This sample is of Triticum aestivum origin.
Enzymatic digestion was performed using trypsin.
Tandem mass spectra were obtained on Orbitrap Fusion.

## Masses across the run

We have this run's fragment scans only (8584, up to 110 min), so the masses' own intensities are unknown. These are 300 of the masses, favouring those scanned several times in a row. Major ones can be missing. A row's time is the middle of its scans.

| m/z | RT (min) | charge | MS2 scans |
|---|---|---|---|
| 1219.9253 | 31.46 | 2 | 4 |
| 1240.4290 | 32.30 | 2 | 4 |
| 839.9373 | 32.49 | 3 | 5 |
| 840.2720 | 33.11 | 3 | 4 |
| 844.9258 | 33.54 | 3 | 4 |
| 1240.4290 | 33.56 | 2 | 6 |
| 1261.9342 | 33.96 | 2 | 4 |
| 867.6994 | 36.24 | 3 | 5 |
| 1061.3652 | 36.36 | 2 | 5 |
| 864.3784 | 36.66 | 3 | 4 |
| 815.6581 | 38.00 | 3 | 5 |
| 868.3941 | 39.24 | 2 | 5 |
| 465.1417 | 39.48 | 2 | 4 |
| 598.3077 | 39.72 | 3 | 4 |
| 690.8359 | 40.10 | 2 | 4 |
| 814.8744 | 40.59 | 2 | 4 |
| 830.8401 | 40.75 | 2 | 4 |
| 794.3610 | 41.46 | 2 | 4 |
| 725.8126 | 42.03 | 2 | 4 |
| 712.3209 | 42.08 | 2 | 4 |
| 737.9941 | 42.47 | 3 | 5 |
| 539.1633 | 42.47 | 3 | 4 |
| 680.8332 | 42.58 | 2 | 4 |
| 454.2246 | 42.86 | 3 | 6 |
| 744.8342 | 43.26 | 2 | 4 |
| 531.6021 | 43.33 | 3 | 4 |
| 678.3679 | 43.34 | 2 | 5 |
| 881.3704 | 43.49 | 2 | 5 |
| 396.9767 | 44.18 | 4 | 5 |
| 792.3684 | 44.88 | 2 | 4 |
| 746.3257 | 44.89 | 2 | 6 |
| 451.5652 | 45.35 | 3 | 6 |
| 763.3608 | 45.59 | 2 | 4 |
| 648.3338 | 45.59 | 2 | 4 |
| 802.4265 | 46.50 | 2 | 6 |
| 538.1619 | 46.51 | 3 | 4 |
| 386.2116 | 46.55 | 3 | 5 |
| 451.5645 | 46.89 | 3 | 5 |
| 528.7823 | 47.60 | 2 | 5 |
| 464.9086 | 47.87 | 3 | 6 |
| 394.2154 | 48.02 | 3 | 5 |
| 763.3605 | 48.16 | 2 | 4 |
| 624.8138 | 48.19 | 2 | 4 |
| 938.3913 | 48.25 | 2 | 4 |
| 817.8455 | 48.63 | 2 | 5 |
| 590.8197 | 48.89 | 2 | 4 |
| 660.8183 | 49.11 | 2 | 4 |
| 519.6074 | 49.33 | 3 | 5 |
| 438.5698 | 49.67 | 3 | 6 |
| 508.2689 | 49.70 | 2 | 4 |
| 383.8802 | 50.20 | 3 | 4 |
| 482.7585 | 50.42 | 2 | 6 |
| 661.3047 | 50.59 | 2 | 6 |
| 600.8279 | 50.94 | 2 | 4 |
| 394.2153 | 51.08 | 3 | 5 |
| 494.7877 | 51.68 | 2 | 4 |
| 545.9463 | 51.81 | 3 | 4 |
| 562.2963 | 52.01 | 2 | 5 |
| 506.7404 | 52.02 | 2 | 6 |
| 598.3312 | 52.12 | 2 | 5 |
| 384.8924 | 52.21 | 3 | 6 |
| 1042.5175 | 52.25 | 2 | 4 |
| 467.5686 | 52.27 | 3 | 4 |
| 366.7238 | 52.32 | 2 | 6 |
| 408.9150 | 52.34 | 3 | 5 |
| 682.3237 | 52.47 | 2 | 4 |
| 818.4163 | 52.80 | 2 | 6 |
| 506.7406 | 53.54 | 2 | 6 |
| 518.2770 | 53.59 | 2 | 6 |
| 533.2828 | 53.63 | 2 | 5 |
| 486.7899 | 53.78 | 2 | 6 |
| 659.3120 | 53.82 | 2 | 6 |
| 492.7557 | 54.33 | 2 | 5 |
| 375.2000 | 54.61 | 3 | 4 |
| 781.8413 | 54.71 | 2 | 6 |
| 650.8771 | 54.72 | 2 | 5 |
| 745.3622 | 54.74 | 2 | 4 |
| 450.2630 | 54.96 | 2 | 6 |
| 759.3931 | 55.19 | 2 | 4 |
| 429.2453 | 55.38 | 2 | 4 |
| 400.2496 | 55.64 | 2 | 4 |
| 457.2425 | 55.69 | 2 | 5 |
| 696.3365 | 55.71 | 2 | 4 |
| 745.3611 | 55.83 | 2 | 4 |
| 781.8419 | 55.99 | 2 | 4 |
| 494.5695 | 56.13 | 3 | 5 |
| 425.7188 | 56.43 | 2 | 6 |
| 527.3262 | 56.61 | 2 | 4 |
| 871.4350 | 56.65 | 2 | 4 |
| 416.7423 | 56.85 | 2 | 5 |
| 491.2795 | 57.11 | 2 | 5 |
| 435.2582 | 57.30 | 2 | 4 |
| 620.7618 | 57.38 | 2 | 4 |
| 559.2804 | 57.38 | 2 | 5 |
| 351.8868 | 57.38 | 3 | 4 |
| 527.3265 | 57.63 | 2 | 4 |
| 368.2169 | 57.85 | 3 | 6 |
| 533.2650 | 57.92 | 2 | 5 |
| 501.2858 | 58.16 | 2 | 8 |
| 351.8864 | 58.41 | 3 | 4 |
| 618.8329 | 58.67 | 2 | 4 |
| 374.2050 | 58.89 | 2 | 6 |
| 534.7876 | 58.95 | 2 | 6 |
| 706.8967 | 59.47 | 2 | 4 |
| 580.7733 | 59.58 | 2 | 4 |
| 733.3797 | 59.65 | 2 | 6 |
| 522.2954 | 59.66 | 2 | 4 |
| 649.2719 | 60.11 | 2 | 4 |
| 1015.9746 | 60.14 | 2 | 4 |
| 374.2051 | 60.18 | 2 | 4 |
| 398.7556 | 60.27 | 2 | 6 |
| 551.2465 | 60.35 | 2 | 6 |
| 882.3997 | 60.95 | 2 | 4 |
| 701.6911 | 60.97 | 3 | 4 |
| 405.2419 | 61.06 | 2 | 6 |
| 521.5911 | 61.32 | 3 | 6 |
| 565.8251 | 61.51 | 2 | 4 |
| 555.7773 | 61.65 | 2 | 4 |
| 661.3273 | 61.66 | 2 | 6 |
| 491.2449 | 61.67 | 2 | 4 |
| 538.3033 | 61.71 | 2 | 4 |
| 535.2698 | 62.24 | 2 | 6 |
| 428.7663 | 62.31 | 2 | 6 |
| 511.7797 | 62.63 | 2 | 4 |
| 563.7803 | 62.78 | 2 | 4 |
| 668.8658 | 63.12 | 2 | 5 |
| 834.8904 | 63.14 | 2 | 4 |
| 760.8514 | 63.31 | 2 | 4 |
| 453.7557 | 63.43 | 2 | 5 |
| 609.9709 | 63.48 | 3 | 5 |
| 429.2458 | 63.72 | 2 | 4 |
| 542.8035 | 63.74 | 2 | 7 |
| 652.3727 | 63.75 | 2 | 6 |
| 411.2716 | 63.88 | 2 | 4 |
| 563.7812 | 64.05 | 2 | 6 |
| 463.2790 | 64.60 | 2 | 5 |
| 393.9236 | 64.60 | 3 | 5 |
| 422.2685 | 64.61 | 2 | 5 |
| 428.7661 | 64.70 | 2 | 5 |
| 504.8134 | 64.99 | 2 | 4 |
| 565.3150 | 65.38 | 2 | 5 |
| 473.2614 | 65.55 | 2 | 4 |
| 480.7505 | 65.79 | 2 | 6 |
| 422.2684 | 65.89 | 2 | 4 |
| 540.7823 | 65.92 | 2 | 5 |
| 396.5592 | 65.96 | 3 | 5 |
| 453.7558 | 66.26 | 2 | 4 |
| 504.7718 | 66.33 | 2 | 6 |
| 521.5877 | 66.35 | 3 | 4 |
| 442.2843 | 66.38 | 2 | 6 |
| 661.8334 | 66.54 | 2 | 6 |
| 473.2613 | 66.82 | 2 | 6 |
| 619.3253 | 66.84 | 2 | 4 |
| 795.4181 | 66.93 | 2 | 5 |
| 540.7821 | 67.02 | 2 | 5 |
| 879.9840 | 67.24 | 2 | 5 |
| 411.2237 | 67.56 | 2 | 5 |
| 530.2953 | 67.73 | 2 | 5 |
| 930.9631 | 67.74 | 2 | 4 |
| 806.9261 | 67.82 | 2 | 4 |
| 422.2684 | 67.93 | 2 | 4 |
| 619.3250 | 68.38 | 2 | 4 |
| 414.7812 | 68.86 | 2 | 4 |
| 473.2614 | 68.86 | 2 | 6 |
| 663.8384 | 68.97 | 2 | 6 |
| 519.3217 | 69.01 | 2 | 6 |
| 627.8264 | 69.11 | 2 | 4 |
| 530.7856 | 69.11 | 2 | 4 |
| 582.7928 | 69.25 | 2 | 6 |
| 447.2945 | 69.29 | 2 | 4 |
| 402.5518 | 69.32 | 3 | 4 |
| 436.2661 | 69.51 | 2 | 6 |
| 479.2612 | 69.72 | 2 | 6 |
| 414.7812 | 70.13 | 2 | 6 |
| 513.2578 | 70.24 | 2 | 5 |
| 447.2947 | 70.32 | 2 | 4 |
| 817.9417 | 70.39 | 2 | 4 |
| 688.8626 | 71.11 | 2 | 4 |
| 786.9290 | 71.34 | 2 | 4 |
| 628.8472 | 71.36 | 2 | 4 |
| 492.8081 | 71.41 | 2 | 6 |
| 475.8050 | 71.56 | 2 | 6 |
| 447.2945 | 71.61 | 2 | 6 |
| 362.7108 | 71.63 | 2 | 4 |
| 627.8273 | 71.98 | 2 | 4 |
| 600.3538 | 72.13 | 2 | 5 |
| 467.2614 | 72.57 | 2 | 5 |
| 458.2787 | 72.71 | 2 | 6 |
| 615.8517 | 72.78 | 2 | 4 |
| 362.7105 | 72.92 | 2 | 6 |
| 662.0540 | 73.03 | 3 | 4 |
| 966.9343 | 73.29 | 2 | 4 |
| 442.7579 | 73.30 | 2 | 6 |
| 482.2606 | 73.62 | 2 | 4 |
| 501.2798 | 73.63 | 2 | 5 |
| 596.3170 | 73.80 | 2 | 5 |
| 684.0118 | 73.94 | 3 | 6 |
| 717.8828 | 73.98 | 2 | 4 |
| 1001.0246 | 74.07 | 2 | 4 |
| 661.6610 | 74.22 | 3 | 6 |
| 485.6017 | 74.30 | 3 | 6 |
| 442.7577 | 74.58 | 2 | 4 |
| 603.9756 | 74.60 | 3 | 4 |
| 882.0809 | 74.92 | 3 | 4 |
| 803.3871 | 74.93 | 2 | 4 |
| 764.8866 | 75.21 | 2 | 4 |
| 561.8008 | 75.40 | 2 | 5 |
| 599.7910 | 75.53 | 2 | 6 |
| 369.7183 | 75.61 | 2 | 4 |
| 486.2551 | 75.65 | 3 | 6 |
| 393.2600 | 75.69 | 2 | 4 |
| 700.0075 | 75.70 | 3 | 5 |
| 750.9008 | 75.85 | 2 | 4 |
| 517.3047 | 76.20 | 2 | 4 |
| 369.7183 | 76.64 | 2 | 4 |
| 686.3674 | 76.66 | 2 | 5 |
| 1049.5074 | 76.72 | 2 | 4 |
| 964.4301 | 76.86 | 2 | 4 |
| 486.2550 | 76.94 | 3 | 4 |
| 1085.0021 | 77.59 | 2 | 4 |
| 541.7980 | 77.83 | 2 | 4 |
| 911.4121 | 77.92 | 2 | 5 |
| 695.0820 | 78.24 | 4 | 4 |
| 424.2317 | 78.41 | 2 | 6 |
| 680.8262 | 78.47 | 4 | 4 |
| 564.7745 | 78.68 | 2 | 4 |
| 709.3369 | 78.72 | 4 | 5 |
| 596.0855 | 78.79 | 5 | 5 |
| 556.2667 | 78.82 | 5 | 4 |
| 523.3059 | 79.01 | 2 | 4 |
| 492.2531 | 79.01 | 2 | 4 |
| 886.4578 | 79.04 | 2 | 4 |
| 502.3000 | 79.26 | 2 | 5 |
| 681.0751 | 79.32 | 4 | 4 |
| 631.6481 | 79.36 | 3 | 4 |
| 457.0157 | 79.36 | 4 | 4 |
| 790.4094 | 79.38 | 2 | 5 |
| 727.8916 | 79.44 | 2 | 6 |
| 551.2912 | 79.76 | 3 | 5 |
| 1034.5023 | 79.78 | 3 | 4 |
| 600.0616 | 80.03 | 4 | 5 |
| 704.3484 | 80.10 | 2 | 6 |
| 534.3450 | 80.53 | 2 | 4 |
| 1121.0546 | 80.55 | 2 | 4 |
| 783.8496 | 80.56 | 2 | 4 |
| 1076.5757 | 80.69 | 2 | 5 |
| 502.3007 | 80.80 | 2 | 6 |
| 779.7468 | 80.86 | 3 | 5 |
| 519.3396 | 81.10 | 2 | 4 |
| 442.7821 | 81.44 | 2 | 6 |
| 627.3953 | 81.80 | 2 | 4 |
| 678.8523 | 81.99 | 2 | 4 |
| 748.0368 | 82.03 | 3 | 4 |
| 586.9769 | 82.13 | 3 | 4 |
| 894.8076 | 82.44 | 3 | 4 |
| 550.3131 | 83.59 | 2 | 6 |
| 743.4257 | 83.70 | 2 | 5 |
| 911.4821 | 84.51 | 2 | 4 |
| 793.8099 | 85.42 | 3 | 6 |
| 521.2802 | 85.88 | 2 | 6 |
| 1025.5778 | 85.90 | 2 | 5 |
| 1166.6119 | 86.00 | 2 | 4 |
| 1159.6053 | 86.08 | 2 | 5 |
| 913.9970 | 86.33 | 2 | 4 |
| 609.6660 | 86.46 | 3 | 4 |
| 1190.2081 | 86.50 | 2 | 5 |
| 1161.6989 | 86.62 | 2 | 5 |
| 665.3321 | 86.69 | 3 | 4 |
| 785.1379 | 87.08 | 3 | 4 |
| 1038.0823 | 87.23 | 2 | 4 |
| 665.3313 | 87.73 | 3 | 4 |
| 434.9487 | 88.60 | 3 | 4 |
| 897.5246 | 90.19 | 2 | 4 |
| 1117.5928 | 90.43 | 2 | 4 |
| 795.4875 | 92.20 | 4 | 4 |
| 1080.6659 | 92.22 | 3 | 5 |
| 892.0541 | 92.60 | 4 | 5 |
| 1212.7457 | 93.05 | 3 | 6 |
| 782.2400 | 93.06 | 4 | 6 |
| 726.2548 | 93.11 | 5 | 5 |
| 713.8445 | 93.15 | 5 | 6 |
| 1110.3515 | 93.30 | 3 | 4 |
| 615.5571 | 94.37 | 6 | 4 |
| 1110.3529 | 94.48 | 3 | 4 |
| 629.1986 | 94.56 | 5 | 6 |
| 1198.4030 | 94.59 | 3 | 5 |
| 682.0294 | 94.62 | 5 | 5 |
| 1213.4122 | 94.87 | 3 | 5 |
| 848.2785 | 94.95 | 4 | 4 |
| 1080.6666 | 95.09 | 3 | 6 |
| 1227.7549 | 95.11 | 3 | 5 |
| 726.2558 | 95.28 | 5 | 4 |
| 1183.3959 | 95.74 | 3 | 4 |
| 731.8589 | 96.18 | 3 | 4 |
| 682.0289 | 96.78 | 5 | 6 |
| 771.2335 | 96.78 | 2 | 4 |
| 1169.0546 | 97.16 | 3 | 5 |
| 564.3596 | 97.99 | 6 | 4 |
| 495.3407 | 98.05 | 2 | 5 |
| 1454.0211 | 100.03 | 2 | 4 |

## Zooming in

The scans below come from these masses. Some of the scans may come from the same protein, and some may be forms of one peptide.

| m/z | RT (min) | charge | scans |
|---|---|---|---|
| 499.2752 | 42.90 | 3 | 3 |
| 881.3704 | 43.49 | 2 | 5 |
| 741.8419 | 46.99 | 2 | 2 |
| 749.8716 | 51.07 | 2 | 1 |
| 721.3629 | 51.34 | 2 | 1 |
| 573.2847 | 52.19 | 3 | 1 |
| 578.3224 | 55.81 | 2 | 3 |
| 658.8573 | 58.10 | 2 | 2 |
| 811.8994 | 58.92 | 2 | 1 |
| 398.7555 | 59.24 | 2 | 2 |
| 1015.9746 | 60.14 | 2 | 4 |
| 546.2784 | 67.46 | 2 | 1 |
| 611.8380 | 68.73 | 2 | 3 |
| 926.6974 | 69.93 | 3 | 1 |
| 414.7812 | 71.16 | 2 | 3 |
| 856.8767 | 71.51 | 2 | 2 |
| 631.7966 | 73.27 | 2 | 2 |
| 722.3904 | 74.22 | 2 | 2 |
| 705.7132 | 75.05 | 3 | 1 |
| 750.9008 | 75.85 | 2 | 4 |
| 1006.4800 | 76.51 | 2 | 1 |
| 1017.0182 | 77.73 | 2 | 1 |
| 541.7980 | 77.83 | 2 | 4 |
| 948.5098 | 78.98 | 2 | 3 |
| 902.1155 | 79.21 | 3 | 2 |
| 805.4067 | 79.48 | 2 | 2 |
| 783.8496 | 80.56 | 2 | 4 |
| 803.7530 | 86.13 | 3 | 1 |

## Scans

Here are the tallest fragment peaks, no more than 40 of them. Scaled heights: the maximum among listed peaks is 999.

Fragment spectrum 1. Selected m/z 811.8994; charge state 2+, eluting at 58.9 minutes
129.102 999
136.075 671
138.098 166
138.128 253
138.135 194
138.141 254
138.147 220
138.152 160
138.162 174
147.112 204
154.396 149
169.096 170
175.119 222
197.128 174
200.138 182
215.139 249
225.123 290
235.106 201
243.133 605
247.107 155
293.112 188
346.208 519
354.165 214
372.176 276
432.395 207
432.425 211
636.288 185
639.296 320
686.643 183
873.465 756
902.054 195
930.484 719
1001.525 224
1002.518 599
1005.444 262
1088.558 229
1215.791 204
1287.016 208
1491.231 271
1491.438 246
Marked peaks:
| m/z | ion |
|---|---|
| 147.112 | y1 |
| 346.208 | y3 |
| 873.465 | y8 |
| 930.484 | y9 |
| 1001.525 | y10 |
| 1088.558 | y11 |
| 243.133 | b2 |
| 372.176 | b3 |
| 129.102 | y1-18 |
| 225.123 | b2-18 |
| 354.165 | b3-18 |
| 215.139 | a2 |
| 293.112 | int(EY) |
| 136.075 | imm(Y) |
First choice: ELEYSAGPTTEVAQK
Assignment confidence: confident
Also possible: n/a
Source protein: Large ribosomal subunit protein uL18c (CFC21_054458, A0A9R1GFF8)

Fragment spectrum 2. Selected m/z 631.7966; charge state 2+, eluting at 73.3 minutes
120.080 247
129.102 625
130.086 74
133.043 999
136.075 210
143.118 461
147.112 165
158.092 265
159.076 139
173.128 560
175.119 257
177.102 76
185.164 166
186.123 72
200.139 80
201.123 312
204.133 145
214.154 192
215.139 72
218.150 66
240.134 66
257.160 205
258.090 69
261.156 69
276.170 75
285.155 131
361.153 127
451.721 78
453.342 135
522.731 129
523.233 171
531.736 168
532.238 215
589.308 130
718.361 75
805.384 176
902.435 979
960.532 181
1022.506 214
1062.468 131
Marked peaks:
| m/z | ion |
|---|---|
| 175.119 | y1 |
| 589.308 | y4 |
| 805.384 | y6 |
| 902.435 | y7 |
| 451.721 | y7^2+ |
| 1062.468 | y8 |
| 531.736 | y8^2+ |
| 201.123 | b2 |
| 361.153 | b3 |
| 158.092 | y1-17 |
| 522.731 | y8-18^2+ |
| 173.128 | a2 |
| 258.090 | int(C(+57.02)P) |
| 133.043 | imm(C(cam)) |
| 532.238 | y8^2+ iso1 |
First choice: SLC(+57.02)PSEWVER
Assignment confidence: confident
Also possible: n/a
Source protein: Cytochrome c oxidase subunit (CAMPLR22A2D_LOCUS1524, A0A9R1EQM3)

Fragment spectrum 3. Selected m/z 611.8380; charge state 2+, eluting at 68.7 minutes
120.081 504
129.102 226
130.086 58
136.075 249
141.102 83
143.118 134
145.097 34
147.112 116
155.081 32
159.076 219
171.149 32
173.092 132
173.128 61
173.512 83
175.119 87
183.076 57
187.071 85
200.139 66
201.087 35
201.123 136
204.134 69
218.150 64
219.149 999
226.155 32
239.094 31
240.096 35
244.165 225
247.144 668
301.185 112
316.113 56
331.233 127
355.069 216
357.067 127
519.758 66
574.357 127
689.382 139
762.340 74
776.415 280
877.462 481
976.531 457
Marked peaks:
| m/z | ion |
|---|---|
| 147.112 | y1 |
| 218.150 | y2 |
| 331.233 | y3 |
| 574.357 | y6 |
| 689.382 | y7 |
| 776.415 | y8 |
| 877.462 | y9 |
| 976.531 | y10 |
| 247.144 | b2 |
| 129.102 | y1-18 |
| 130.086 | y1-17 |
| 200.139 | y2-18 |
| 201.123 | y2-17 |
| 219.149 | a2 |
| 120.081 | imm(F) |
First choice: FVVTSDGSVLAK
Assignment confidence: confident
Also possible: n/a
Source protein: Enoyl reductase (ER) domain-containing protein (LOC123143922, A0A3B6QBT9)

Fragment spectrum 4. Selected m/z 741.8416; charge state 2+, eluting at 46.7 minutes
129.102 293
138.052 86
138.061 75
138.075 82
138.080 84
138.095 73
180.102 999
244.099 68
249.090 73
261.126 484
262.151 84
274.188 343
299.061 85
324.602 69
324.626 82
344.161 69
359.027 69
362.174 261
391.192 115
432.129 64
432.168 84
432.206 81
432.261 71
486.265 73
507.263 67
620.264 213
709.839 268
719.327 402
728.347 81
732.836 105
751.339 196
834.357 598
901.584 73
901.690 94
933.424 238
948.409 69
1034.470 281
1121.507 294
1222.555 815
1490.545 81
Marked peaks:
| m/z | ion |
|---|---|
| 262.151 | y2 |
| 391.192 | y3 |
| 620.264 | y5 |
| 719.327 | y6 |
| 834.357 | y7 |
| 933.424 | y8 |
| 1034.470 | y9 |
| 1121.507 | y10 |
| 1222.555 | y11 |
| 261.126 | b2 |
| 362.174 | b3 |
| 344.161 | b3-18 |
| 709.839 | prec-64^2+ |
| 732.836 | prec-18^2+ |
| 249.090 | int(M(+15.99)T) |
First choice: IM(+15.99)TSTVDVNDESR
Assignment confidence: confident
Also possible: n/a
Source protein: DNA/RNA-binding protein Alba-like domain-containing protein (CFC21_023333, A0A9R1EDP7)

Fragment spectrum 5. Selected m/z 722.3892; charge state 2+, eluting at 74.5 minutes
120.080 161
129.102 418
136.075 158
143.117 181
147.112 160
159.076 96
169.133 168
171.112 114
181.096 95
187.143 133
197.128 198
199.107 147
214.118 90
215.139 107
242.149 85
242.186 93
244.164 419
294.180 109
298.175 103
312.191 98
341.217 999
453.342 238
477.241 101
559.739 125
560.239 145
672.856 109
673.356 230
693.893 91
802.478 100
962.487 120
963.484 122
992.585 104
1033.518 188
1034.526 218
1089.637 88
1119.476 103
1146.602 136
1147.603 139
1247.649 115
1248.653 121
Marked peaks:
| m/z | ion |
|---|---|
| 147.112 | y1 |
| 244.164 | y2 |
| 341.217 | y3 |
| 962.487 | y8 |
| 1033.518 | y9 |
| 1146.602 | y10 |
| 1247.649 | y11 |
| 672.856 | y12^2+ |
| 197.128 | b2 |
| 298.175 | b3 |
| 129.102 | y1-18 |
| 169.133 | a2 |
| 171.112 | int(PT-28) |
| 181.096 | int(PT-18) |
| 187.143 | int(TL-28) |
| 199.107 | int(PT) |
| 215.139 | int(TL) |
| 294.180 | int(PTL-18) |
| 312.191 | int(PTL) |
| 136.075 | imm(Y) |
| 963.484 | y8 iso1 |
| 1034.526 | y9 iso1 |
| 1147.603 | y10 iso1 |
| 1248.653 | y11 iso1 |
First choice: VPTLAEEYSLPPK
Assignment confidence: confident
Also possible: n/a
Source protein: Cytochrome c oxidase subunit (CAMPLR22A2D_LOCUS1524, A0A9R1EQM3)

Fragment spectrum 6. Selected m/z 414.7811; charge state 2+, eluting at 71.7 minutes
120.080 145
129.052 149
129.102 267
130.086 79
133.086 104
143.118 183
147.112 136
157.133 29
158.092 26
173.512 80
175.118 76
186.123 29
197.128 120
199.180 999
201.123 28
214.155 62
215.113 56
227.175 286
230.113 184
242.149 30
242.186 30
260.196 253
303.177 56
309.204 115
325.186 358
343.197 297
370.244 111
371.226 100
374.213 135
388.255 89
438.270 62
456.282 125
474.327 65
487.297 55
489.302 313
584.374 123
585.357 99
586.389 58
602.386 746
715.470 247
Marked peaks:
| m/z | ion |
|---|---|
| 147.112 | y1 |
| 260.196 | y2 |
| 388.255 | y3 |
| 489.302 | y4 |
| 602.386 | y5 |
| 715.470 | y6 |
| 227.175 | b2 |
| 129.102 | y1-18 |
| 130.086 | y1-17 |
| 242.186 | y2-18 |
| 370.244 | y3-18 |
| 371.226 | y3-17 |
| 584.374 | y5-18 |
| 585.357 | y5-17 |
| 199.180 | a2 |
| 214.155 | int(QI-28) |
| 230.113 | int(TQ) |
| 242.149 | int(QI) |
| 325.186 | int(LTQ-18) |
| 343.197 | int(LTQ) |
| 456.282 | int(LLTQ) |
First choice: ILLTQIK
Assignment confidence: confident
Also possible: n/a
Source protein: Histone H1 (P27806)

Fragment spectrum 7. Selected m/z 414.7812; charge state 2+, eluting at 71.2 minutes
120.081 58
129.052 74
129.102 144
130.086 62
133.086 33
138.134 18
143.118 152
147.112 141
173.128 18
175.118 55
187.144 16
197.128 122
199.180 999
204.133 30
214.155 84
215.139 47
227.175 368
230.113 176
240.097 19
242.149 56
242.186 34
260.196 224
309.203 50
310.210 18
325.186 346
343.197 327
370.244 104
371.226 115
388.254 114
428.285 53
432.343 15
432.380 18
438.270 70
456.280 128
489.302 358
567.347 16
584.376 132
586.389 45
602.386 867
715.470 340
The same precursor as scan 6. Recurring here: that scan's b2, y1, y2, y3, y4, y5 and y6.
Marked peaks:
| m/z | ion |
|---|---|
| 147.112 | y1 |
| 260.196 | y2 |
| 388.254 | y3 |
| 489.302 | y4 |
| 602.386 | y5 |
| 715.470 | y6 |
| 227.175 | b2 |
| 129.102 | y1-18 |
| 130.086 | y1-17 |
| 242.186 | y2-18 |
| 370.244 | y3-18 |
| 371.226 | y3-17 |
| 584.376 | y5-18 |
| 199.180 | a2 |
| 187.144 | int(LT-28) |
| 197.128 | int(LT-18) |
| 214.155 | int(QI-28) |
| 215.139 | int(LT) |
| 230.113 | int(TQ) |
| 242.149 | int(QI) |
| 325.186 | int(LTQ-18) |
| 343.197 | int(LTQ) |
| 456.280 | int(LLTQ) |
First choice: ILLTQIK
Assignment confidence: confident
Also possible: n/a
Source protein: Histone H1 (P27806)

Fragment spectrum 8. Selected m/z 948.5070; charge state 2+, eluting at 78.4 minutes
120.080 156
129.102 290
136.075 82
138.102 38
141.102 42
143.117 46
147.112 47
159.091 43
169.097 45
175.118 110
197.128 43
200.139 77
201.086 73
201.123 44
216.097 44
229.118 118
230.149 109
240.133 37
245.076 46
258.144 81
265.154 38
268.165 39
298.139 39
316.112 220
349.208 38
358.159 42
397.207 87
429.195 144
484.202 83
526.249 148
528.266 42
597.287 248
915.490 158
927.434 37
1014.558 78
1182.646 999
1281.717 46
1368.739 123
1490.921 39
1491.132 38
Marked peaks:
| m/z | ion |
|---|---|
| 175.118 | y1 |
| 915.490 | y8 |
| 1014.558 | y9 |
| 1182.646 | y11 |
| 1281.717 | y12 |
| 1368.739 | y13 |
| 229.118 | b2 |
| 358.159 | b3 |
| 429.195 | b4 |
| 528.266 | b5 |
| 597.287 | b6-18 |
| 201.123 | a2 |
| 141.102 | int(PA-28) |
| 169.097 | int(PA) |
| 197.128 | int(VP) |
| 201.086 | int(EA) |
| 240.133 | int(AVS-18) |
| 245.076 | int(DE) |
| 258.144 | int(AVS) |
| 268.165 | int(VPA) |
| 316.112 | int(DEA) |
First choice: LDEAVSVPAVGEDQVLVR
Assignment confidence: confident
Also possible: n/a
Source protein: Enoyl reductase (ER) domain-containing protein (LOC123143922, A0A3B6QBT9)

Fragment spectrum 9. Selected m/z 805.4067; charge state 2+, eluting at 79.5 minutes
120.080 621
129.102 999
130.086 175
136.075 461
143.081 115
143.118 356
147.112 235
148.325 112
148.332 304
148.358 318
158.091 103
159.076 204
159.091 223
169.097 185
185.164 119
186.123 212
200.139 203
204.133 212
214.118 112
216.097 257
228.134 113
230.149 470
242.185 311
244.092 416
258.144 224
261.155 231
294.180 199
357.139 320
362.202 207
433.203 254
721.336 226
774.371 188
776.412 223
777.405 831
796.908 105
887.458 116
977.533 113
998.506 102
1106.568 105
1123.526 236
Marked peaks:
| m/z | ion |
|---|---|
| 147.112 | y1 |
| 204.133 | y2 |
| 362.202 | y4 |
| 776.412 | y8 |
| 143.081 | b2 |
| 129.102 | y1-18 |
| 130.086 | y1-17 |
| 186.123 | y2-18 |
| 120.080 | imm(F) |
First choice: AASQFESITAEIASGK
Assignment confidence: likely
Also possible: n/a
Source protein: GrpE protein homolog (CAMPLR22A2D_LOCUS3036, A0A7H4LII6), if the peptide is right

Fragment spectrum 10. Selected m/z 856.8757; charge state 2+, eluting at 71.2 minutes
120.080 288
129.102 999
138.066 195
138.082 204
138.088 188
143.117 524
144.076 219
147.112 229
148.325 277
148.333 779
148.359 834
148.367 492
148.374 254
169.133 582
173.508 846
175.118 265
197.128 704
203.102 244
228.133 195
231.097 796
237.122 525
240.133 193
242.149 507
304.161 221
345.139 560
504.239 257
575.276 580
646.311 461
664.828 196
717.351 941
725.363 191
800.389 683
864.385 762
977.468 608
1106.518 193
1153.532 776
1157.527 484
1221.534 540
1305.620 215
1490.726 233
Marked peaks:
| m/z | ion |
|---|---|
| 175.118 | y1 |
| 304.161 | y2 |
| 504.239 | y4 |
| 575.276 | y5 |
| 646.311 | y6 |
| 717.351 | y7 |
| 864.385 | y8 |
| 977.468 | y9 |
| 1106.518 | y10 |
| 1221.534 | y11 |
| 231.097 | b2 |
| 345.139 | b3 |
| 800.389 | y8-64 |
| 203.102 | a2 |
| 120.080 | imm(F) |
First choice: TENFDELM(+15.99)AAAAEER
Assignment confidence: confident
Also possible: n/a
Source protein: DNA/RNA-binding protein Alba-like domain-containing protein (CFC21_023333, A0A9R1EDP7)

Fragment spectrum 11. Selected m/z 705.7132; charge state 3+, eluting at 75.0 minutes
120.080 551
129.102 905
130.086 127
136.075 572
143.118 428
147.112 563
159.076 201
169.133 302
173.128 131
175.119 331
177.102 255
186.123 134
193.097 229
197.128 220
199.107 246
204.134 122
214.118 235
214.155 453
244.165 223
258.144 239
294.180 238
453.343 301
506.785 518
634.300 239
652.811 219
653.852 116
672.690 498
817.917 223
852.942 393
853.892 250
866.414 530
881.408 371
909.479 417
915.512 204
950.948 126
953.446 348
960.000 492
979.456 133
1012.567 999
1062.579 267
Against scan 5, the neutral mass is about 671.35 Da heavier. Shared peaks include scan 5's b2 and y1. Shifted by that mass: that scan's y2 to 915.512 (y8 here), y3 to 1012.567 (y9 here).
Marked peaks:
| m/z | ion |
|---|---|
| 147.112 | y1 |
| 915.512 | y8 |
| 1012.567 | y9 |
| 506.785 | y9^2+ |
| 852.942 | y15^2+ |
| 909.479 | y16^2+ |
| 960.000 | y17^2+ |
| 672.690 | y18^3+ |
| 197.128 | b2 |
| 129.102 | y1-18 |
| 130.086 | y1-17 |
| 258.144 | y2-18 |
| 169.133 | a2 |
| 136.075 | imm(Y) |
First choice: VPTLAEEYSLPPKEVSVEK
Assignment confidence: probable
Also possible: n/a
Source protein: Cytochrome c oxidase subunit (CAMPLR22A2D_LOCUS1524, A0A9R1EQM3)

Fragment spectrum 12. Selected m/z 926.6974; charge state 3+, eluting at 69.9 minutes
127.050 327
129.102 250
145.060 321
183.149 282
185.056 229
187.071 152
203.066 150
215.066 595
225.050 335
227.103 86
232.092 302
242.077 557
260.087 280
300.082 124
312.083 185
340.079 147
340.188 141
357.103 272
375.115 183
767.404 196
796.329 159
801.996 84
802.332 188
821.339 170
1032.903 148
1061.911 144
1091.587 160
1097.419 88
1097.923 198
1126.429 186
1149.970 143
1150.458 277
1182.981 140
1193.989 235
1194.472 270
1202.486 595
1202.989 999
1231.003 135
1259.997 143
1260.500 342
Marked peaks: none
First choice: not identified

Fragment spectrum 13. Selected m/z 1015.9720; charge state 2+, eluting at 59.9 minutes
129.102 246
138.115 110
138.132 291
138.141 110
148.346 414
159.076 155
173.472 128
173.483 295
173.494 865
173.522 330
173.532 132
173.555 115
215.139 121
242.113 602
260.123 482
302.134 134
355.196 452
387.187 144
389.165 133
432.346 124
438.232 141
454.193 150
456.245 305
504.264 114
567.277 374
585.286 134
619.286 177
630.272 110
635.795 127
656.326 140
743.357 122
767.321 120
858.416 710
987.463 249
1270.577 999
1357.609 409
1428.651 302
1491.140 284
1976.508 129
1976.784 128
Marked peaks:
| m/z | ion |
|---|---|
| 504.264 | y4 |
| 619.286 | y5 |
| 987.463 | y9 |
| 635.795 | y12^2+ |
| 1357.609 | y13 |
| 1428.651 | y14 |
| 159.076 | b2 |
| 260.123 | b3 |
| 858.416 | b9 |
| 1270.577 | b13 |
| 129.102 | y1-18 |
| 387.187 | y3-18 |
| 242.113 | b3-18 |
| 355.196 | b4-18 |
| 456.245 | b5-18 |
| 585.286 | b6-18 |
| 656.326 | b7-18 |
| 743.357 | b8-18 |
| 215.139 | int(TI) |
| 302.134 | int(TEA) |
| 389.165 | int(TEAS) |
First choice: SATITEASPADEPAADVEEK
Assignment confidence: confident
Also possible: n/a
Source protein: a variant or close relative of Cytochrome c oxidase subunit (CAMPLR22A2D_LOCUS1524, A0A9R1EQM3)

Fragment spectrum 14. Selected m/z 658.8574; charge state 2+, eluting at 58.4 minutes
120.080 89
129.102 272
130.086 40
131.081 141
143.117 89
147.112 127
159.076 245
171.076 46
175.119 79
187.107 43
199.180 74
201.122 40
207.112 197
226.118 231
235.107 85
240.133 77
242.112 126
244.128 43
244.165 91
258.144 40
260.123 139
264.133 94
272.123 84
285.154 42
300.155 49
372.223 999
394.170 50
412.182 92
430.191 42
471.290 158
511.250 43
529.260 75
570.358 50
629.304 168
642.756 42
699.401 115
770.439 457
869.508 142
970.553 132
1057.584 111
Marked peaks:
| m/z | ion |
|---|---|
| 147.112 | y1 |
| 372.223 | y3 |
| 471.290 | y4 |
| 570.358 | y5 |
| 699.401 | y6 |
| 770.439 | y7 |
| 869.508 | y8 |
| 970.553 | y9 |
| 1057.584 | y10 |
| 159.076 | b2 |
| 260.123 | b3 |
| 129.102 | y1-18 |
| 130.086 | y1-17 |
| 258.144 | y2-17 |
| 242.112 | b3-18 |
| 430.191 | b5-18 |
| 529.260 | b6-18 |
| 131.081 | a2 |
| 201.122 | int(TV) |
| 226.118 | int(PQ) |
| 300.155 | int(VAE) |
First choice: SATSTVAEVVPQK
Assignment confidence: confident
Also possible: n/a
Source protein: Cytochrome c oxidase subunit (CAMPLR22A2D_LOCUS1524, A0A9R1EQM3)

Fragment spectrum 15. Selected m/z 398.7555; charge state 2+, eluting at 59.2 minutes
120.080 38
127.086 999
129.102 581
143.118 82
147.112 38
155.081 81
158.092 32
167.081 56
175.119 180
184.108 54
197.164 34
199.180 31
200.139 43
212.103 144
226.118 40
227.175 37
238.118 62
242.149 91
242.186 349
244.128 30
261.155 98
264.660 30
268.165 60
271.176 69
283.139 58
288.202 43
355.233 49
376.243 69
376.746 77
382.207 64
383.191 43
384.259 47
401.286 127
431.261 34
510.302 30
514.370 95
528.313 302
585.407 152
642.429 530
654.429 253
Marked peaks:
| m/z | ion |
|---|---|
| 175.119 | y1 |
| 288.202 | y2 |
| 401.286 | y3 |
| 585.407 | y5 |
| 212.103 | b2 |
| 158.092 | y1-17 |
| 271.176 | y2-17 |
| 384.259 | y3-17 |
| 184.108 | a2 |
First choice: NPIALLR
Assignment confidence: possible
Also possible: PNLALLR - unlikely
Source protein: DUF4220 domain-containing protein (CFC21_013874, A0A9R1IYI3), if the peptide is right

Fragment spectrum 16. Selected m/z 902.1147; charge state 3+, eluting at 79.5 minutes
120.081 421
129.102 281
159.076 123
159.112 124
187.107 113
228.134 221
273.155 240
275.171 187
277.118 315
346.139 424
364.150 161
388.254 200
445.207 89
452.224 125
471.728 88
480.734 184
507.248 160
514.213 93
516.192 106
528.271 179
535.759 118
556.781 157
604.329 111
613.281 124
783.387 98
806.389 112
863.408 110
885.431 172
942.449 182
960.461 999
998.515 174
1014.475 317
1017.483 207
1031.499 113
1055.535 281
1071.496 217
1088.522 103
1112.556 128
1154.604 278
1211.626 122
Marked peaks: none
First choice: unknown

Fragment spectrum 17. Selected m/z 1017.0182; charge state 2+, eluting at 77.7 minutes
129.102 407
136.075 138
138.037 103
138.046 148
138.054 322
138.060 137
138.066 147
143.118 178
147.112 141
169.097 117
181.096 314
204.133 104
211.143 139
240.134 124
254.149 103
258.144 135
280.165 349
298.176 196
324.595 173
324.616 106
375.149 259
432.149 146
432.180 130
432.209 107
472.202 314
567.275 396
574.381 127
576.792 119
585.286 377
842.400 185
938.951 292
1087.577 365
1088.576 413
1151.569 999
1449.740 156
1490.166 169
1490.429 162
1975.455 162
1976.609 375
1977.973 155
Marked peaks:
| m/z | ion |
|---|---|
| 147.112 | y1 |
| 1151.569 | y11 |
| 375.149 | b4 |
| 472.202 | b5 |
| 585.286 | b6 |
| 129.102 | y1-18 |
| 1087.577 | y11-64 |
| 567.275 | b6-18 |
| 254.149 | int(VPG) |
| 280.165 | int(SPL-18) |
| 298.176 | int(SPL) |
| 136.075 | imm(Y) |
| 1088.576 | y11-64 iso1 |
First choice: ATDSPLPTVPGYDM(+15.99)AGVVVK
Assignment confidence: likely
Also possible: n/a
Source protein: Enoyl reductase (ER) domain-containing protein (LOC123143922, A0A3B6QBT9), if the peptide is right

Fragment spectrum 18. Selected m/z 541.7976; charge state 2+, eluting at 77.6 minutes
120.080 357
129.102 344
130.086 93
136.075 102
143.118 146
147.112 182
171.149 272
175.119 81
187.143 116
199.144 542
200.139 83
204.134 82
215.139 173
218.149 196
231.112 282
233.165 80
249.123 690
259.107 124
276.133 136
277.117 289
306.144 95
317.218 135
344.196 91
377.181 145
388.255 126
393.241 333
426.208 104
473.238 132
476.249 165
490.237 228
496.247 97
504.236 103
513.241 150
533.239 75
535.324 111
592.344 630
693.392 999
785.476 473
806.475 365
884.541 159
Marked peaks:
| m/z | ion |
|---|---|
| 147.112 | y1 |
| 218.149 | y2 |
| 317.218 | y3 |
| 388.255 | y4 |
| 535.324 | y5 |
| 592.344 | y6 |
| 693.392 | y7 |
| 806.475 | y8 |
| 277.117 | b2 |
| 129.102 | y1-18 |
| 130.086 | y1-17 |
| 200.139 | y2-18 |
| 259.107 | b2-18 |
| 473.238 | b4-18 |
| 249.123 | a2 |
| 187.143 | int(IT-28) |
| 215.139 | int(IT) |
| 276.133 | int(GFA) |
| 306.144 | int(TGF) |
| 377.181 | int(TGFA) |
| 120.080 | imm(F) |
First choice: EFITGFAVAK
Assignment confidence: confident
Also possible: n/a
Source protein: Protein LHCP TRANSLOCATION DEFECT (LOC123052538, A0A3B6DBD8)

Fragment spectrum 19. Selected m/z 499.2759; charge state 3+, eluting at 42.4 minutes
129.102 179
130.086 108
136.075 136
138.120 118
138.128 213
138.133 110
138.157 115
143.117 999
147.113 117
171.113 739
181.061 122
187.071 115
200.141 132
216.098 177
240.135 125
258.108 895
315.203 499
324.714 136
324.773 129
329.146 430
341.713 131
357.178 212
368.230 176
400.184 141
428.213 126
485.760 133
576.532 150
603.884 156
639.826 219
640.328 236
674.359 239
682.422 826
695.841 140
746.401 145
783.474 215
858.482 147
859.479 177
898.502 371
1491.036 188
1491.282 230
Marked peaks:
| m/z | ion |
|---|---|
| 147.113 | y1 |
| 315.203 | y3 |
| 682.422 | y7 |
| 341.713 | y7^2+ |
| 783.474 | y8 |
| 898.502 | y9 |
| 171.113 | b2 |
| 357.178 | b4 |
| 428.213 | b5 |
| 129.102 | y1-18 |
| 130.086 | y1-17 |
| 200.141 | y2-18 |
| 143.117 | a2 |
| 187.071 | int(AD) |
| 240.135 | int(PAA) |
| 258.108 | int(AAD) |
| 329.146 | int(AADA) |
| 368.230 | int(PAAK) |
First choice: VAADAAVDTPAAKPAK
Assignment confidence: confident
Also possible: n/a
Source protein: Histone H1 (P27806)

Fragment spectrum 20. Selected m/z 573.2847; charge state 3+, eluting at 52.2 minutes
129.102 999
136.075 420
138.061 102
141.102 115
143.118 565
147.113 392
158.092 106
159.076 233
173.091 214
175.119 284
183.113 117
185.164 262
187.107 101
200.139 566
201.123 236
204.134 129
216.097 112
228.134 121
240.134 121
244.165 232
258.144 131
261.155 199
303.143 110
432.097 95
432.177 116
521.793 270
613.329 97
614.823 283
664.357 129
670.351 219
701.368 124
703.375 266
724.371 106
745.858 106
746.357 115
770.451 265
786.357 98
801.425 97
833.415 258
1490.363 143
Marked peaks:
| m/z | ion |
|---|---|
| 147.113 | y1 |
| 613.329 | y5 |
| 670.351 | y6 |
| 833.415 | y7 |
| 745.858 | y13^2+ |
| 228.134 | b2 |
| 786.357 | b7 |
| 129.102 | y1-18 |
| 258.144 | y2-18 |
| 173.091 | y3-18^2+ |
| 200.139 | a2 |
| 136.075 | imm(Y) |
| 746.357 | y13^2+ iso1 |
First choice: NLKEGDEVYGHISEK
Assignment confidence: probable
Also possible: n/a
Source protein: Enoyl reductase (ER) domain-containing protein (LOC123143922, A0A3B6QBT9)

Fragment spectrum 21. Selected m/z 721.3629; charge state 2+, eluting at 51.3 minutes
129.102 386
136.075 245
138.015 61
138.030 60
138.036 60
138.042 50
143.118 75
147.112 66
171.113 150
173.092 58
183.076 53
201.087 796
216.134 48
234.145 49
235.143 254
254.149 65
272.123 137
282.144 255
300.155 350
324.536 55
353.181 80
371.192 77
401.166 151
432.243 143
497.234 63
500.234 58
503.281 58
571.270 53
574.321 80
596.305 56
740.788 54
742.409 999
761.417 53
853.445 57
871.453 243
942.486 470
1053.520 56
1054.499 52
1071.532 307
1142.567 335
Marked peaks:
| m/z | ion |
|---|---|
| 147.112 | y1 |
| 1142.567 | y9 |
| 171.113 | b2 |
| 300.155 | b3 |
| 129.102 | y1-18 |
| 282.144 | b3-18 |
| 143.118 | a2 |
First choice: LGEDREGMFLFK
Assignment confidence: possible
Also possible: AEVNPRDSPEISK - unlikely
Source protein: NB-ARC domain-containing protein (CFC21_047856, A0A9R1K1L1), if the peptide is right

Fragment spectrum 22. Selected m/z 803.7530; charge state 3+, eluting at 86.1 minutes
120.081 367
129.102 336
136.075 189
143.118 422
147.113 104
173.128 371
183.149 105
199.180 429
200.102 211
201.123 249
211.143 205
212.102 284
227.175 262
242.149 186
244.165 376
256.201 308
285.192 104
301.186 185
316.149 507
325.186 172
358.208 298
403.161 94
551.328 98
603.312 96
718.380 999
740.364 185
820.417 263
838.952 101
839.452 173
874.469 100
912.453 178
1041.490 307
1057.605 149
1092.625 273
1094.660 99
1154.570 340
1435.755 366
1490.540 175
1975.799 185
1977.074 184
Marked peaks:
| m/z | ion |
|---|---|
| 603.312 | y5 |
| 740.364 | y6 |
| 912.453 | y8 |
| 1041.490 | y9 |
| 1154.570 | y10 |
| 1435.755 | y13 |
| 718.380 | y13^2+ |
| 838.952 | y16^2+ |
| 874.469 | y17^2+ |
| 201.123 | b2 |
| 316.149 | b3 |
| 173.128 | a2 |
| 183.149 | int(LP-28) |
| 200.102 | int(AQ) |
| 211.143 | int(LP) |
| 242.149 | int(AGL) |
| 120.081 | imm(F) |
| 839.452 | y16^2+ iso1 |
First choice: SIDFAQAAGLPLAIETAHEGLER
Assignment confidence: probable
Also possible: n/a
Source protein: Enoyl reductase (ER) domain-containing protein (LOC123143922, A0A3B6QBT9)

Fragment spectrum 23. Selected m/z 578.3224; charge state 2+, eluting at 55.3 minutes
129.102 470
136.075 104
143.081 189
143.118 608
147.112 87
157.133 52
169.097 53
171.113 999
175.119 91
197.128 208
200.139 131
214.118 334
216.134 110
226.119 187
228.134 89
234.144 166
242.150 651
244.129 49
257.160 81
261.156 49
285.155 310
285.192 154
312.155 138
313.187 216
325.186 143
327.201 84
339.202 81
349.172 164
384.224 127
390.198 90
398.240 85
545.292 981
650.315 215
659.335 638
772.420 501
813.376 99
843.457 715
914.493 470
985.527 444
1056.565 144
Marked peaks:
| m/z | ion |
|---|---|
| 147.112 | y1 |
| 234.144 | y2 |
| 349.172 | y3 |
| 545.292 | y5 |
| 659.335 | y6 |
| 772.420 | y7 |
| 843.457 | y8 |
| 914.493 | y9 |
| 985.527 | y10 |
| 1056.565 | y11 |
| 171.113 | b2 |
| 242.150 | b3 |
| 313.187 | b4 |
| 384.224 | b5 |
| 129.102 | y1-18 |
| 216.134 | y2-18 |
| 143.118 | a2 |
| 285.192 | a4 |
| 143.081 | int(AA) |
| 197.128 | int(PV) |
| 200.139 | int(LN-28) |
| 214.118 | int(AAA) |
| 228.134 | int(LN) |
| 285.155 | int(AAAA) |
| 312.155 | int(PVD) |
| 325.186 | int(LNP) |
| 327.201 | int(AAAL) |
First choice: VAAAALNPVDSK
Assignment confidence: confident
Also possible: n/a
Source protein: Enoyl reductase (ER) domain-containing protein (LOC123143922, A0A3B6QBT9)

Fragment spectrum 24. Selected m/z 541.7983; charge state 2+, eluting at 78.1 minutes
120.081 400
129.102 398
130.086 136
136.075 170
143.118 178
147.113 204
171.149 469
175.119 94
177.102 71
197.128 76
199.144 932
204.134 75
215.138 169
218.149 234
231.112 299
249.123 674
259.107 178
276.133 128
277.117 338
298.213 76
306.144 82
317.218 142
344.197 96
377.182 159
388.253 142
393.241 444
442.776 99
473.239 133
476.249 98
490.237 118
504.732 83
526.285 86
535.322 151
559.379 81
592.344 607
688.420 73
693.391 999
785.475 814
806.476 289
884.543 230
Same precursor as scan 18. The peaks in common include that scan's y1, y2, y3, y4, y5, y6, y7 and y8.
Marked peaks:
| m/z | ion |
|---|---|
| 147.113 | y1 |
| 218.149 | y2 |
| 317.218 | y3 |
| 388.253 | y4 |
| 535.322 | y5 |
| 592.344 | y6 |
| 693.391 | y7 |
| 806.476 | y8 |
| 277.117 | b2 |
| 129.102 | y1-18 |
| 130.086 | y1-17 |
| 259.107 | b2-18 |
| 473.239 | b4-18 |
| 249.123 | a2 |
| 197.128 | int(IT-18) |
| 215.138 | int(IT) |
| 276.133 | int(GFA) |
| 306.144 | int(TGF) |
| 377.182 | int(TGFA) |
| 120.081 | imm(F) |
First choice: EFITGFAVAK
Assignment confidence: confident
Also possible: n/a
Source protein: Protein LHCP TRANSLOCATION DEFECT (LOC123052538, A0A3B6DBD8)

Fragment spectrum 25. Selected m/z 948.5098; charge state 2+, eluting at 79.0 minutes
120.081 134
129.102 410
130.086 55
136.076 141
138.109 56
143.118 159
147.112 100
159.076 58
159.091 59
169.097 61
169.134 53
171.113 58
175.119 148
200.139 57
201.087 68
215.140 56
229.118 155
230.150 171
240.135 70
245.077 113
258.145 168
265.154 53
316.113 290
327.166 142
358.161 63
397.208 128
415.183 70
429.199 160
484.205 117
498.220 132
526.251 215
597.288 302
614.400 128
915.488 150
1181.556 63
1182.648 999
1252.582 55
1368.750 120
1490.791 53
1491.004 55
The same precursor as scan 8. The peaks in common include scan 8's b2, b3, b4, y1, y8, y11 and y13.
Marked peaks:
| m/z | ion |
|---|---|
| 175.119 | y1 |
| 614.400 | y5 |
| 915.488 | y8 |
| 1182.648 | y11 |
| 1368.750 | y13 |
| 229.118 | b2 |
| 358.161 | b3 |
| 429.199 | b4 |
| 597.288 | b6-18 |
| 240.135 | int(AVS-18) |
| 258.145 | int(AVS) |
| 316.113 | int(DEA) |
| 415.183 | int(DEAV) |
First choice: LDEAVSVPAVGEDQVLVR
Assignment confidence: probable
Also possible: n/a
Source protein: Enoyl reductase (ER) domain-containing protein (LOC123143922, A0A3B6QBT9)

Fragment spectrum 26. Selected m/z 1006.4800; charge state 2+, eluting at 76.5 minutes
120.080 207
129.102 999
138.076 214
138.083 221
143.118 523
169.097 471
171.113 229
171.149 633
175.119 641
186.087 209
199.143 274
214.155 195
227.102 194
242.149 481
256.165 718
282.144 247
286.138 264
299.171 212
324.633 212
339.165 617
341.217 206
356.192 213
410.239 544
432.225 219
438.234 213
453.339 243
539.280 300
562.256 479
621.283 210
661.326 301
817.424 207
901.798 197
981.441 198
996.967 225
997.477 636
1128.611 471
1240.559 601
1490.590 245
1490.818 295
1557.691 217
Marked peaks:
| m/z | ion |
|---|---|
| 175.119 | y1 |
| 562.256 | y5 |
| 661.326 | y6 |
| 1240.559 | y11 |
| 186.087 | b2 |
| 299.171 | b3 |
| 356.192 | b4 |
| 282.144 | b3-17 |
| 339.165 | b4-17 |
| 438.234 | b5-17 |
| 539.280 | b6-17 |
| 996.967 | prec-18^2+ |
| 120.080 | imm(F) |
| 997.477 | prec-18^2+ iso1 |
First choice: QGLGVTGGTPYGFDVGNSER via the M+1 peak
Assignment confidence: probable
Also possible: n/a
Source protein: peptidylprolyl isomerase (CFC21_072189, A0A9R1HHR8)

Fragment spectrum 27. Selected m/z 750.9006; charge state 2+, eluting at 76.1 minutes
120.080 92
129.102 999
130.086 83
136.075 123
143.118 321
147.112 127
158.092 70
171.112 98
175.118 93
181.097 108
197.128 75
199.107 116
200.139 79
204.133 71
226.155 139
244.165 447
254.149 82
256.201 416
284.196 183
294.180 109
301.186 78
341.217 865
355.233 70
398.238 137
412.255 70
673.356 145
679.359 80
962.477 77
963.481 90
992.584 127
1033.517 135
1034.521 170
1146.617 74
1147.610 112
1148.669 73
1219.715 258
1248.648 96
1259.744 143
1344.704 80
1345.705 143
Compared with scan 5, this peptide measures about 57.02 Da heavier. The peaks in common include that scan's y1, y2, y3, y8 and y9. Shifted by that mass: scan 5's b2 to 254.149.
Marked peaks:
| m/z | ion |
|---|---|
| 147.112 | y1 |
| 244.165 | y2 |
| 341.217 | y3 |
| 962.477 | y8 |
| 1033.517 | y9 |
| 1344.704 | y12 |
| 254.149 | b2 |
| 130.086 | y1-17 |
| 129.102 | a1 |
| 226.155 | a2 |
| 171.112 | int(PT-28) |
| 181.097 | int(PT-18) |
| 199.107 | int(PT) |
| 136.075 | imm(Y) |
| 963.481 | y8 iso1 |
| 1034.521 | y9 iso1 |
First choice: (+57.02)-VPTLAEEYSLPPK
Assignment confidence: probable
Also possible: n/a
Source protein: Cytochrome c oxidase subunit (CAMPLR22A2D_LOCUS1524, A0A9R1EQM3)

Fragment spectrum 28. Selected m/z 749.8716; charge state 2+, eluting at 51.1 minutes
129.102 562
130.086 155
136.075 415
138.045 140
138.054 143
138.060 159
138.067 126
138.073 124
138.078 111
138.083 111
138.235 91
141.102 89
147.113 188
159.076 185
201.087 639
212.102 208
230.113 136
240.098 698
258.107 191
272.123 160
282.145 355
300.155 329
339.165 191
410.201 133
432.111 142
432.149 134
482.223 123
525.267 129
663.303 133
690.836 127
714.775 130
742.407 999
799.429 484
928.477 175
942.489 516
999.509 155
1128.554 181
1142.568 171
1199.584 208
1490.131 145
Marked peaks:
| m/z | ion |
|---|---|
| 147.113 | y1 |
| 742.407 | y6 |
| 1142.568 | y9 |
| 129.102 | y1-18 |
| 130.086 | y1-17 |
| 339.165 | b3-18 |
First choice: (+57.02)-LGEDREGMFLFK
Assignment confidence: unlikely
Also possible: LGEDREGM(+57.02)FLFK - unlikely; TPTAEEIHQVM(+15.99)AR - unlikely
Source protein: NB-ARC domain-containing protein (CFC21_047856, A0A9R1K1L1), if the peptide is right

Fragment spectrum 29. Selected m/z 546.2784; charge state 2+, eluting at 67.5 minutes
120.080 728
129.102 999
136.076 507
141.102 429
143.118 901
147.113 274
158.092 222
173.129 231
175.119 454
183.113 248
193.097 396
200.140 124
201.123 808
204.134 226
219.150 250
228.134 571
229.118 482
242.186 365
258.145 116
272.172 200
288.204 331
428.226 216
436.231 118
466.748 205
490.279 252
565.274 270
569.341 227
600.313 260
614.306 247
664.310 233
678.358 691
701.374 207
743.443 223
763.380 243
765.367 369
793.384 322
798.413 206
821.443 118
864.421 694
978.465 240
Marked peaks:
| m/z | ion |
|---|---|
| 175.119 | y1 |
| 436.231 | y3 |
| 565.274 | y4 |
| 678.358 | y5 |
| 793.384 | y6 |
| 864.421 | y7 |
| 978.465 | y8 |
| 228.134 | b2 |
| 158.092 | y1-17 |
| 200.140 | a2 |
| 120.080 | imm(F) |
First choice: LNADLENFR
Assignment confidence: confident
Also possible: n/a
Source protein: GrpE protein homolog (CAMPLR22A2D_LOCUS3036, A0A7H4LII6)

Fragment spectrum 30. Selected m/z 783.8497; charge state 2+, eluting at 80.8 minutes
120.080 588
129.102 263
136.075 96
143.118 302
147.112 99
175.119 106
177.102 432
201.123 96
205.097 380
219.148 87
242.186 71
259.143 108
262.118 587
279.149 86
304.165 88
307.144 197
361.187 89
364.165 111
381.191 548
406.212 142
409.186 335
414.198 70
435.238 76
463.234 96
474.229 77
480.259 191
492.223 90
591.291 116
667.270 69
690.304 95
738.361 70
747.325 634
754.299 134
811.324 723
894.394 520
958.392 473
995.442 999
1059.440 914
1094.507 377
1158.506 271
Marked peaks:
| m/z | ion |
|---|---|
| 175.119 | y1 |
| 667.270 | y5 |
| 754.299 | y6 |
| 811.324 | y7 |
| 958.392 | y8 |
| 1059.440 | y9 |
| 205.097 | b2 |
| 262.118 | b3 |
| 409.186 | b4 |
| 1158.506 | b11 |
| 474.229 | y4-64 |
| 690.304 | y6-64 |
| 747.325 | y7-64 |
| 894.394 | y8-64 |
| 995.442 | y9-64 |
| 1094.507 | y10-64 |
| 591.291 | b6-18 |
| 738.361 | b7-18 |
| 177.102 | a2 |
| 381.191 | a4 |
| 201.123 | int(VT) |
| 304.165 | int(GFV) |
| 120.080 | imm(F) |
First choice: GFGFVTFGSEESM(+15.99)R
Assignment confidence: confident
Also possible: n/a
Source protein: RRM domain-containing protein (LOC123119132, A0A3B6MJX3)

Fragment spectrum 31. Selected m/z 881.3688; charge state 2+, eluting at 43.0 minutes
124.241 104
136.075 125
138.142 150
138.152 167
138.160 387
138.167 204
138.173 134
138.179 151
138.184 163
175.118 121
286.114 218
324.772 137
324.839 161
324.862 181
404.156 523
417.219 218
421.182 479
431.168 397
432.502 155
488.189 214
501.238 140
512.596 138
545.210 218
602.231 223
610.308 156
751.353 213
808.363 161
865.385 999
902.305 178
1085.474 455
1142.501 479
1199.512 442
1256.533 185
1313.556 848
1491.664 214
Marked peaks:
| m/z | ion |
|---|---|
| 175.118 | y1 |
| 417.219 | y4 |
| 751.353 | y8 |
| 808.363 | y9 |
| 865.385 | y10 |
| 1085.474 | y12 |
| 1142.501 | y13 |
| 1199.512 | y14 |
| 1256.533 | y15 |
| 1313.556 | y16 |
| 286.114 | b5 |
| 431.168 | b6-18 |
| 488.189 | b7-18 |
| 545.210 | b8-18 |
| 602.231 | b9-18 |
| 136.075 | imm(Y) |
First choice: GGGGGYGGGGGYGGGGGYGGQR
Assignment confidence: confident
Also possible: n/a
Source protein: a variant or close relative of RRM domain-containing protein (LOC123119132, A0A3B6MJX3)

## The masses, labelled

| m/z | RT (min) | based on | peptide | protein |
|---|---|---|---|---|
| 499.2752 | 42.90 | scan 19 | VAADAAVDTPAAKPAK | Histone H1 (P27806) |
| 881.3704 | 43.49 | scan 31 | GGGGGYGGGGGYGGGGGYGGQR | a variant or close relative of RRM domain-containing protein (A0A3B6MJX3) |
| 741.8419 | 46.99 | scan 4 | IM(+15.99)TSTVDVNDESR | DNA/RNA-binding protein Alba-like domain-containing protein (A0A9R1EDP7) |
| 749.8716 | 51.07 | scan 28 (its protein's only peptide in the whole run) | (+57.02)-LGEDREGMFLFK (only a guess) | NB-ARC domain-containing protein (A0A9R1K1L1), if the peptide is right (rests on one peptide) |
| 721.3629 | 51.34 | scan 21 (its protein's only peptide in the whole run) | LGEDREGMFLFK (only a guess) | NB-ARC domain-containing protein (A0A9R1K1L1), if the peptide is right (rests on one peptide) |
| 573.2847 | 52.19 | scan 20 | NLKEGDEVYGHISEK | Enoyl reductase (ER) domain-containing protein (A0A3B6QBT9) |
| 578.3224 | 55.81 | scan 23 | VAAAALNPVDSK | Enoyl reductase (ER) domain-containing protein (A0A3B6QBT9) |
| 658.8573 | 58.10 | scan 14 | SATSTVAEVVPQK | Cytochrome c oxidase subunit (A0A9R1EQM3) |
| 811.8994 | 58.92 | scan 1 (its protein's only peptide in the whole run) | ELEYSAGPTTEVAQK | Large ribosomal subunit protein uL18c (A0A9R1GFF8) (rests on one peptide) |
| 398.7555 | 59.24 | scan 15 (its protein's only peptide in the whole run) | NPIALLR (uncertain) | DUF4220 domain-containing protein (A0A9R1IYI3), if the peptide is right (rests on one peptide) |
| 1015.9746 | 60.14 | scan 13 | SATITEASPADEPAADVEEK | a variant or close relative of Cytochrome c oxidase subunit (A0A9R1EQM3) |
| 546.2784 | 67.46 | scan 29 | LNADLENFR | GrpE protein homolog (A0A7H4LII6) |
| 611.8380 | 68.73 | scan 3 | FVVTSDGSVLAK | Enoyl reductase (ER) domain-containing protein (A0A3B6QBT9) |
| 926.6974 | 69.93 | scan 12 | unknown | - |
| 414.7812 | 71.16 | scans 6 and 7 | ILLTQIK | Histone H1 (P27806) |
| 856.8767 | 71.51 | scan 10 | TENFDELM(+15.99)AAAAEER | DNA/RNA-binding protein Alba-like domain-containing protein (A0A9R1EDP7) |
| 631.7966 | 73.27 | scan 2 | SLC(+57.02)PSEWVER | Cytochrome c oxidase subunit (A0A9R1EQM3) |
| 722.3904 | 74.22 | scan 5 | VPTLAEEYSLPPK | Cytochrome c oxidase subunit (A0A9R1EQM3) |
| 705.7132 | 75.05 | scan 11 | VPTLAEEYSLPPKEVSVEK | Cytochrome c oxidase subunit (A0A9R1EQM3) |
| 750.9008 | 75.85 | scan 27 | (+57.02)-VPTLAEEYSLPPK | Cytochrome c oxidase subunit (A0A9R1EQM3) |
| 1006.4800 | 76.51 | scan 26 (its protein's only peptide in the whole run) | QGLGVTGGTPYGFDVGNSER via the M+1 peak | peptidylprolyl isomerase (A0A9R1HHR8) (rests on one peptide) |
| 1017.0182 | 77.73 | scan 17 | ATDSPLPTVPGYDM(+15.99)AGVVVK (uncertain) | Enoyl reductase (ER) domain-containing protein (A0A3B6QBT9), if the peptide is right |
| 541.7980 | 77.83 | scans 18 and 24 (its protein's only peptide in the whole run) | EFITGFAVAK | Protein LHCP TRANSLOCATION DEFECT (A0A3B6DBD8) (rests on one peptide) |
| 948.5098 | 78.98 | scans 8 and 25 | LDEAVSVPAVGEDQVLVR | Enoyl reductase (ER) domain-containing protein (A0A3B6QBT9) |
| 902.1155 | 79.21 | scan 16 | unknown | - |
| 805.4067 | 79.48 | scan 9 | AASQFESITAEIASGK (uncertain) | GrpE protein homolog (A0A7H4LII6), if the peptide is right |
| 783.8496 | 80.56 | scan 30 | GFGFVTFGSEESM(+15.99)R | RRM domain-containing protein (A0A3B6MJX3) |
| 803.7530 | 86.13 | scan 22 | SIDFAQAAGLPLAIETAHEGLER | Enoyl reductase (ER) domain-containing protein (A0A3B6QBT9) |

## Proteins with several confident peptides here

- Scans 2, 5, 11, 13, 14 and 27: 5 peptides of Cytochrome c oxidase subunit (CAMPLR22A2D_LOCUS1524, A0A9R1EQM3) or of its close relatives.
- Scans 3, 8, 20, 22, 23 and 25: 5 peptides of Enoyl reductase (ER) domain-containing protein (LOC123143922, A0A3B6QBT9). These scans cover residues 91-120, 154-168, 196-218 and 325-336 of its 383 residues. Scan 17 may belong here too.
- Scans 4 and 10: 2 peptides of DNA/RNA-binding protein Alba-like domain-containing protein (CFC21_023333, A0A9R1EDP7). These scans cover residues 78-90 and 106-120 of its 132 residues.
- Scans 6, 7 and 19: 2 peptides of Histone H1 (P27806). These scans cover residues 17-32 and 99-105 of its 238 residues.
- Scans 30 and 31: 2 peptides of RRM domain-containing protein (LOC123119132, A0A3B6MJX3) or of its close relatives.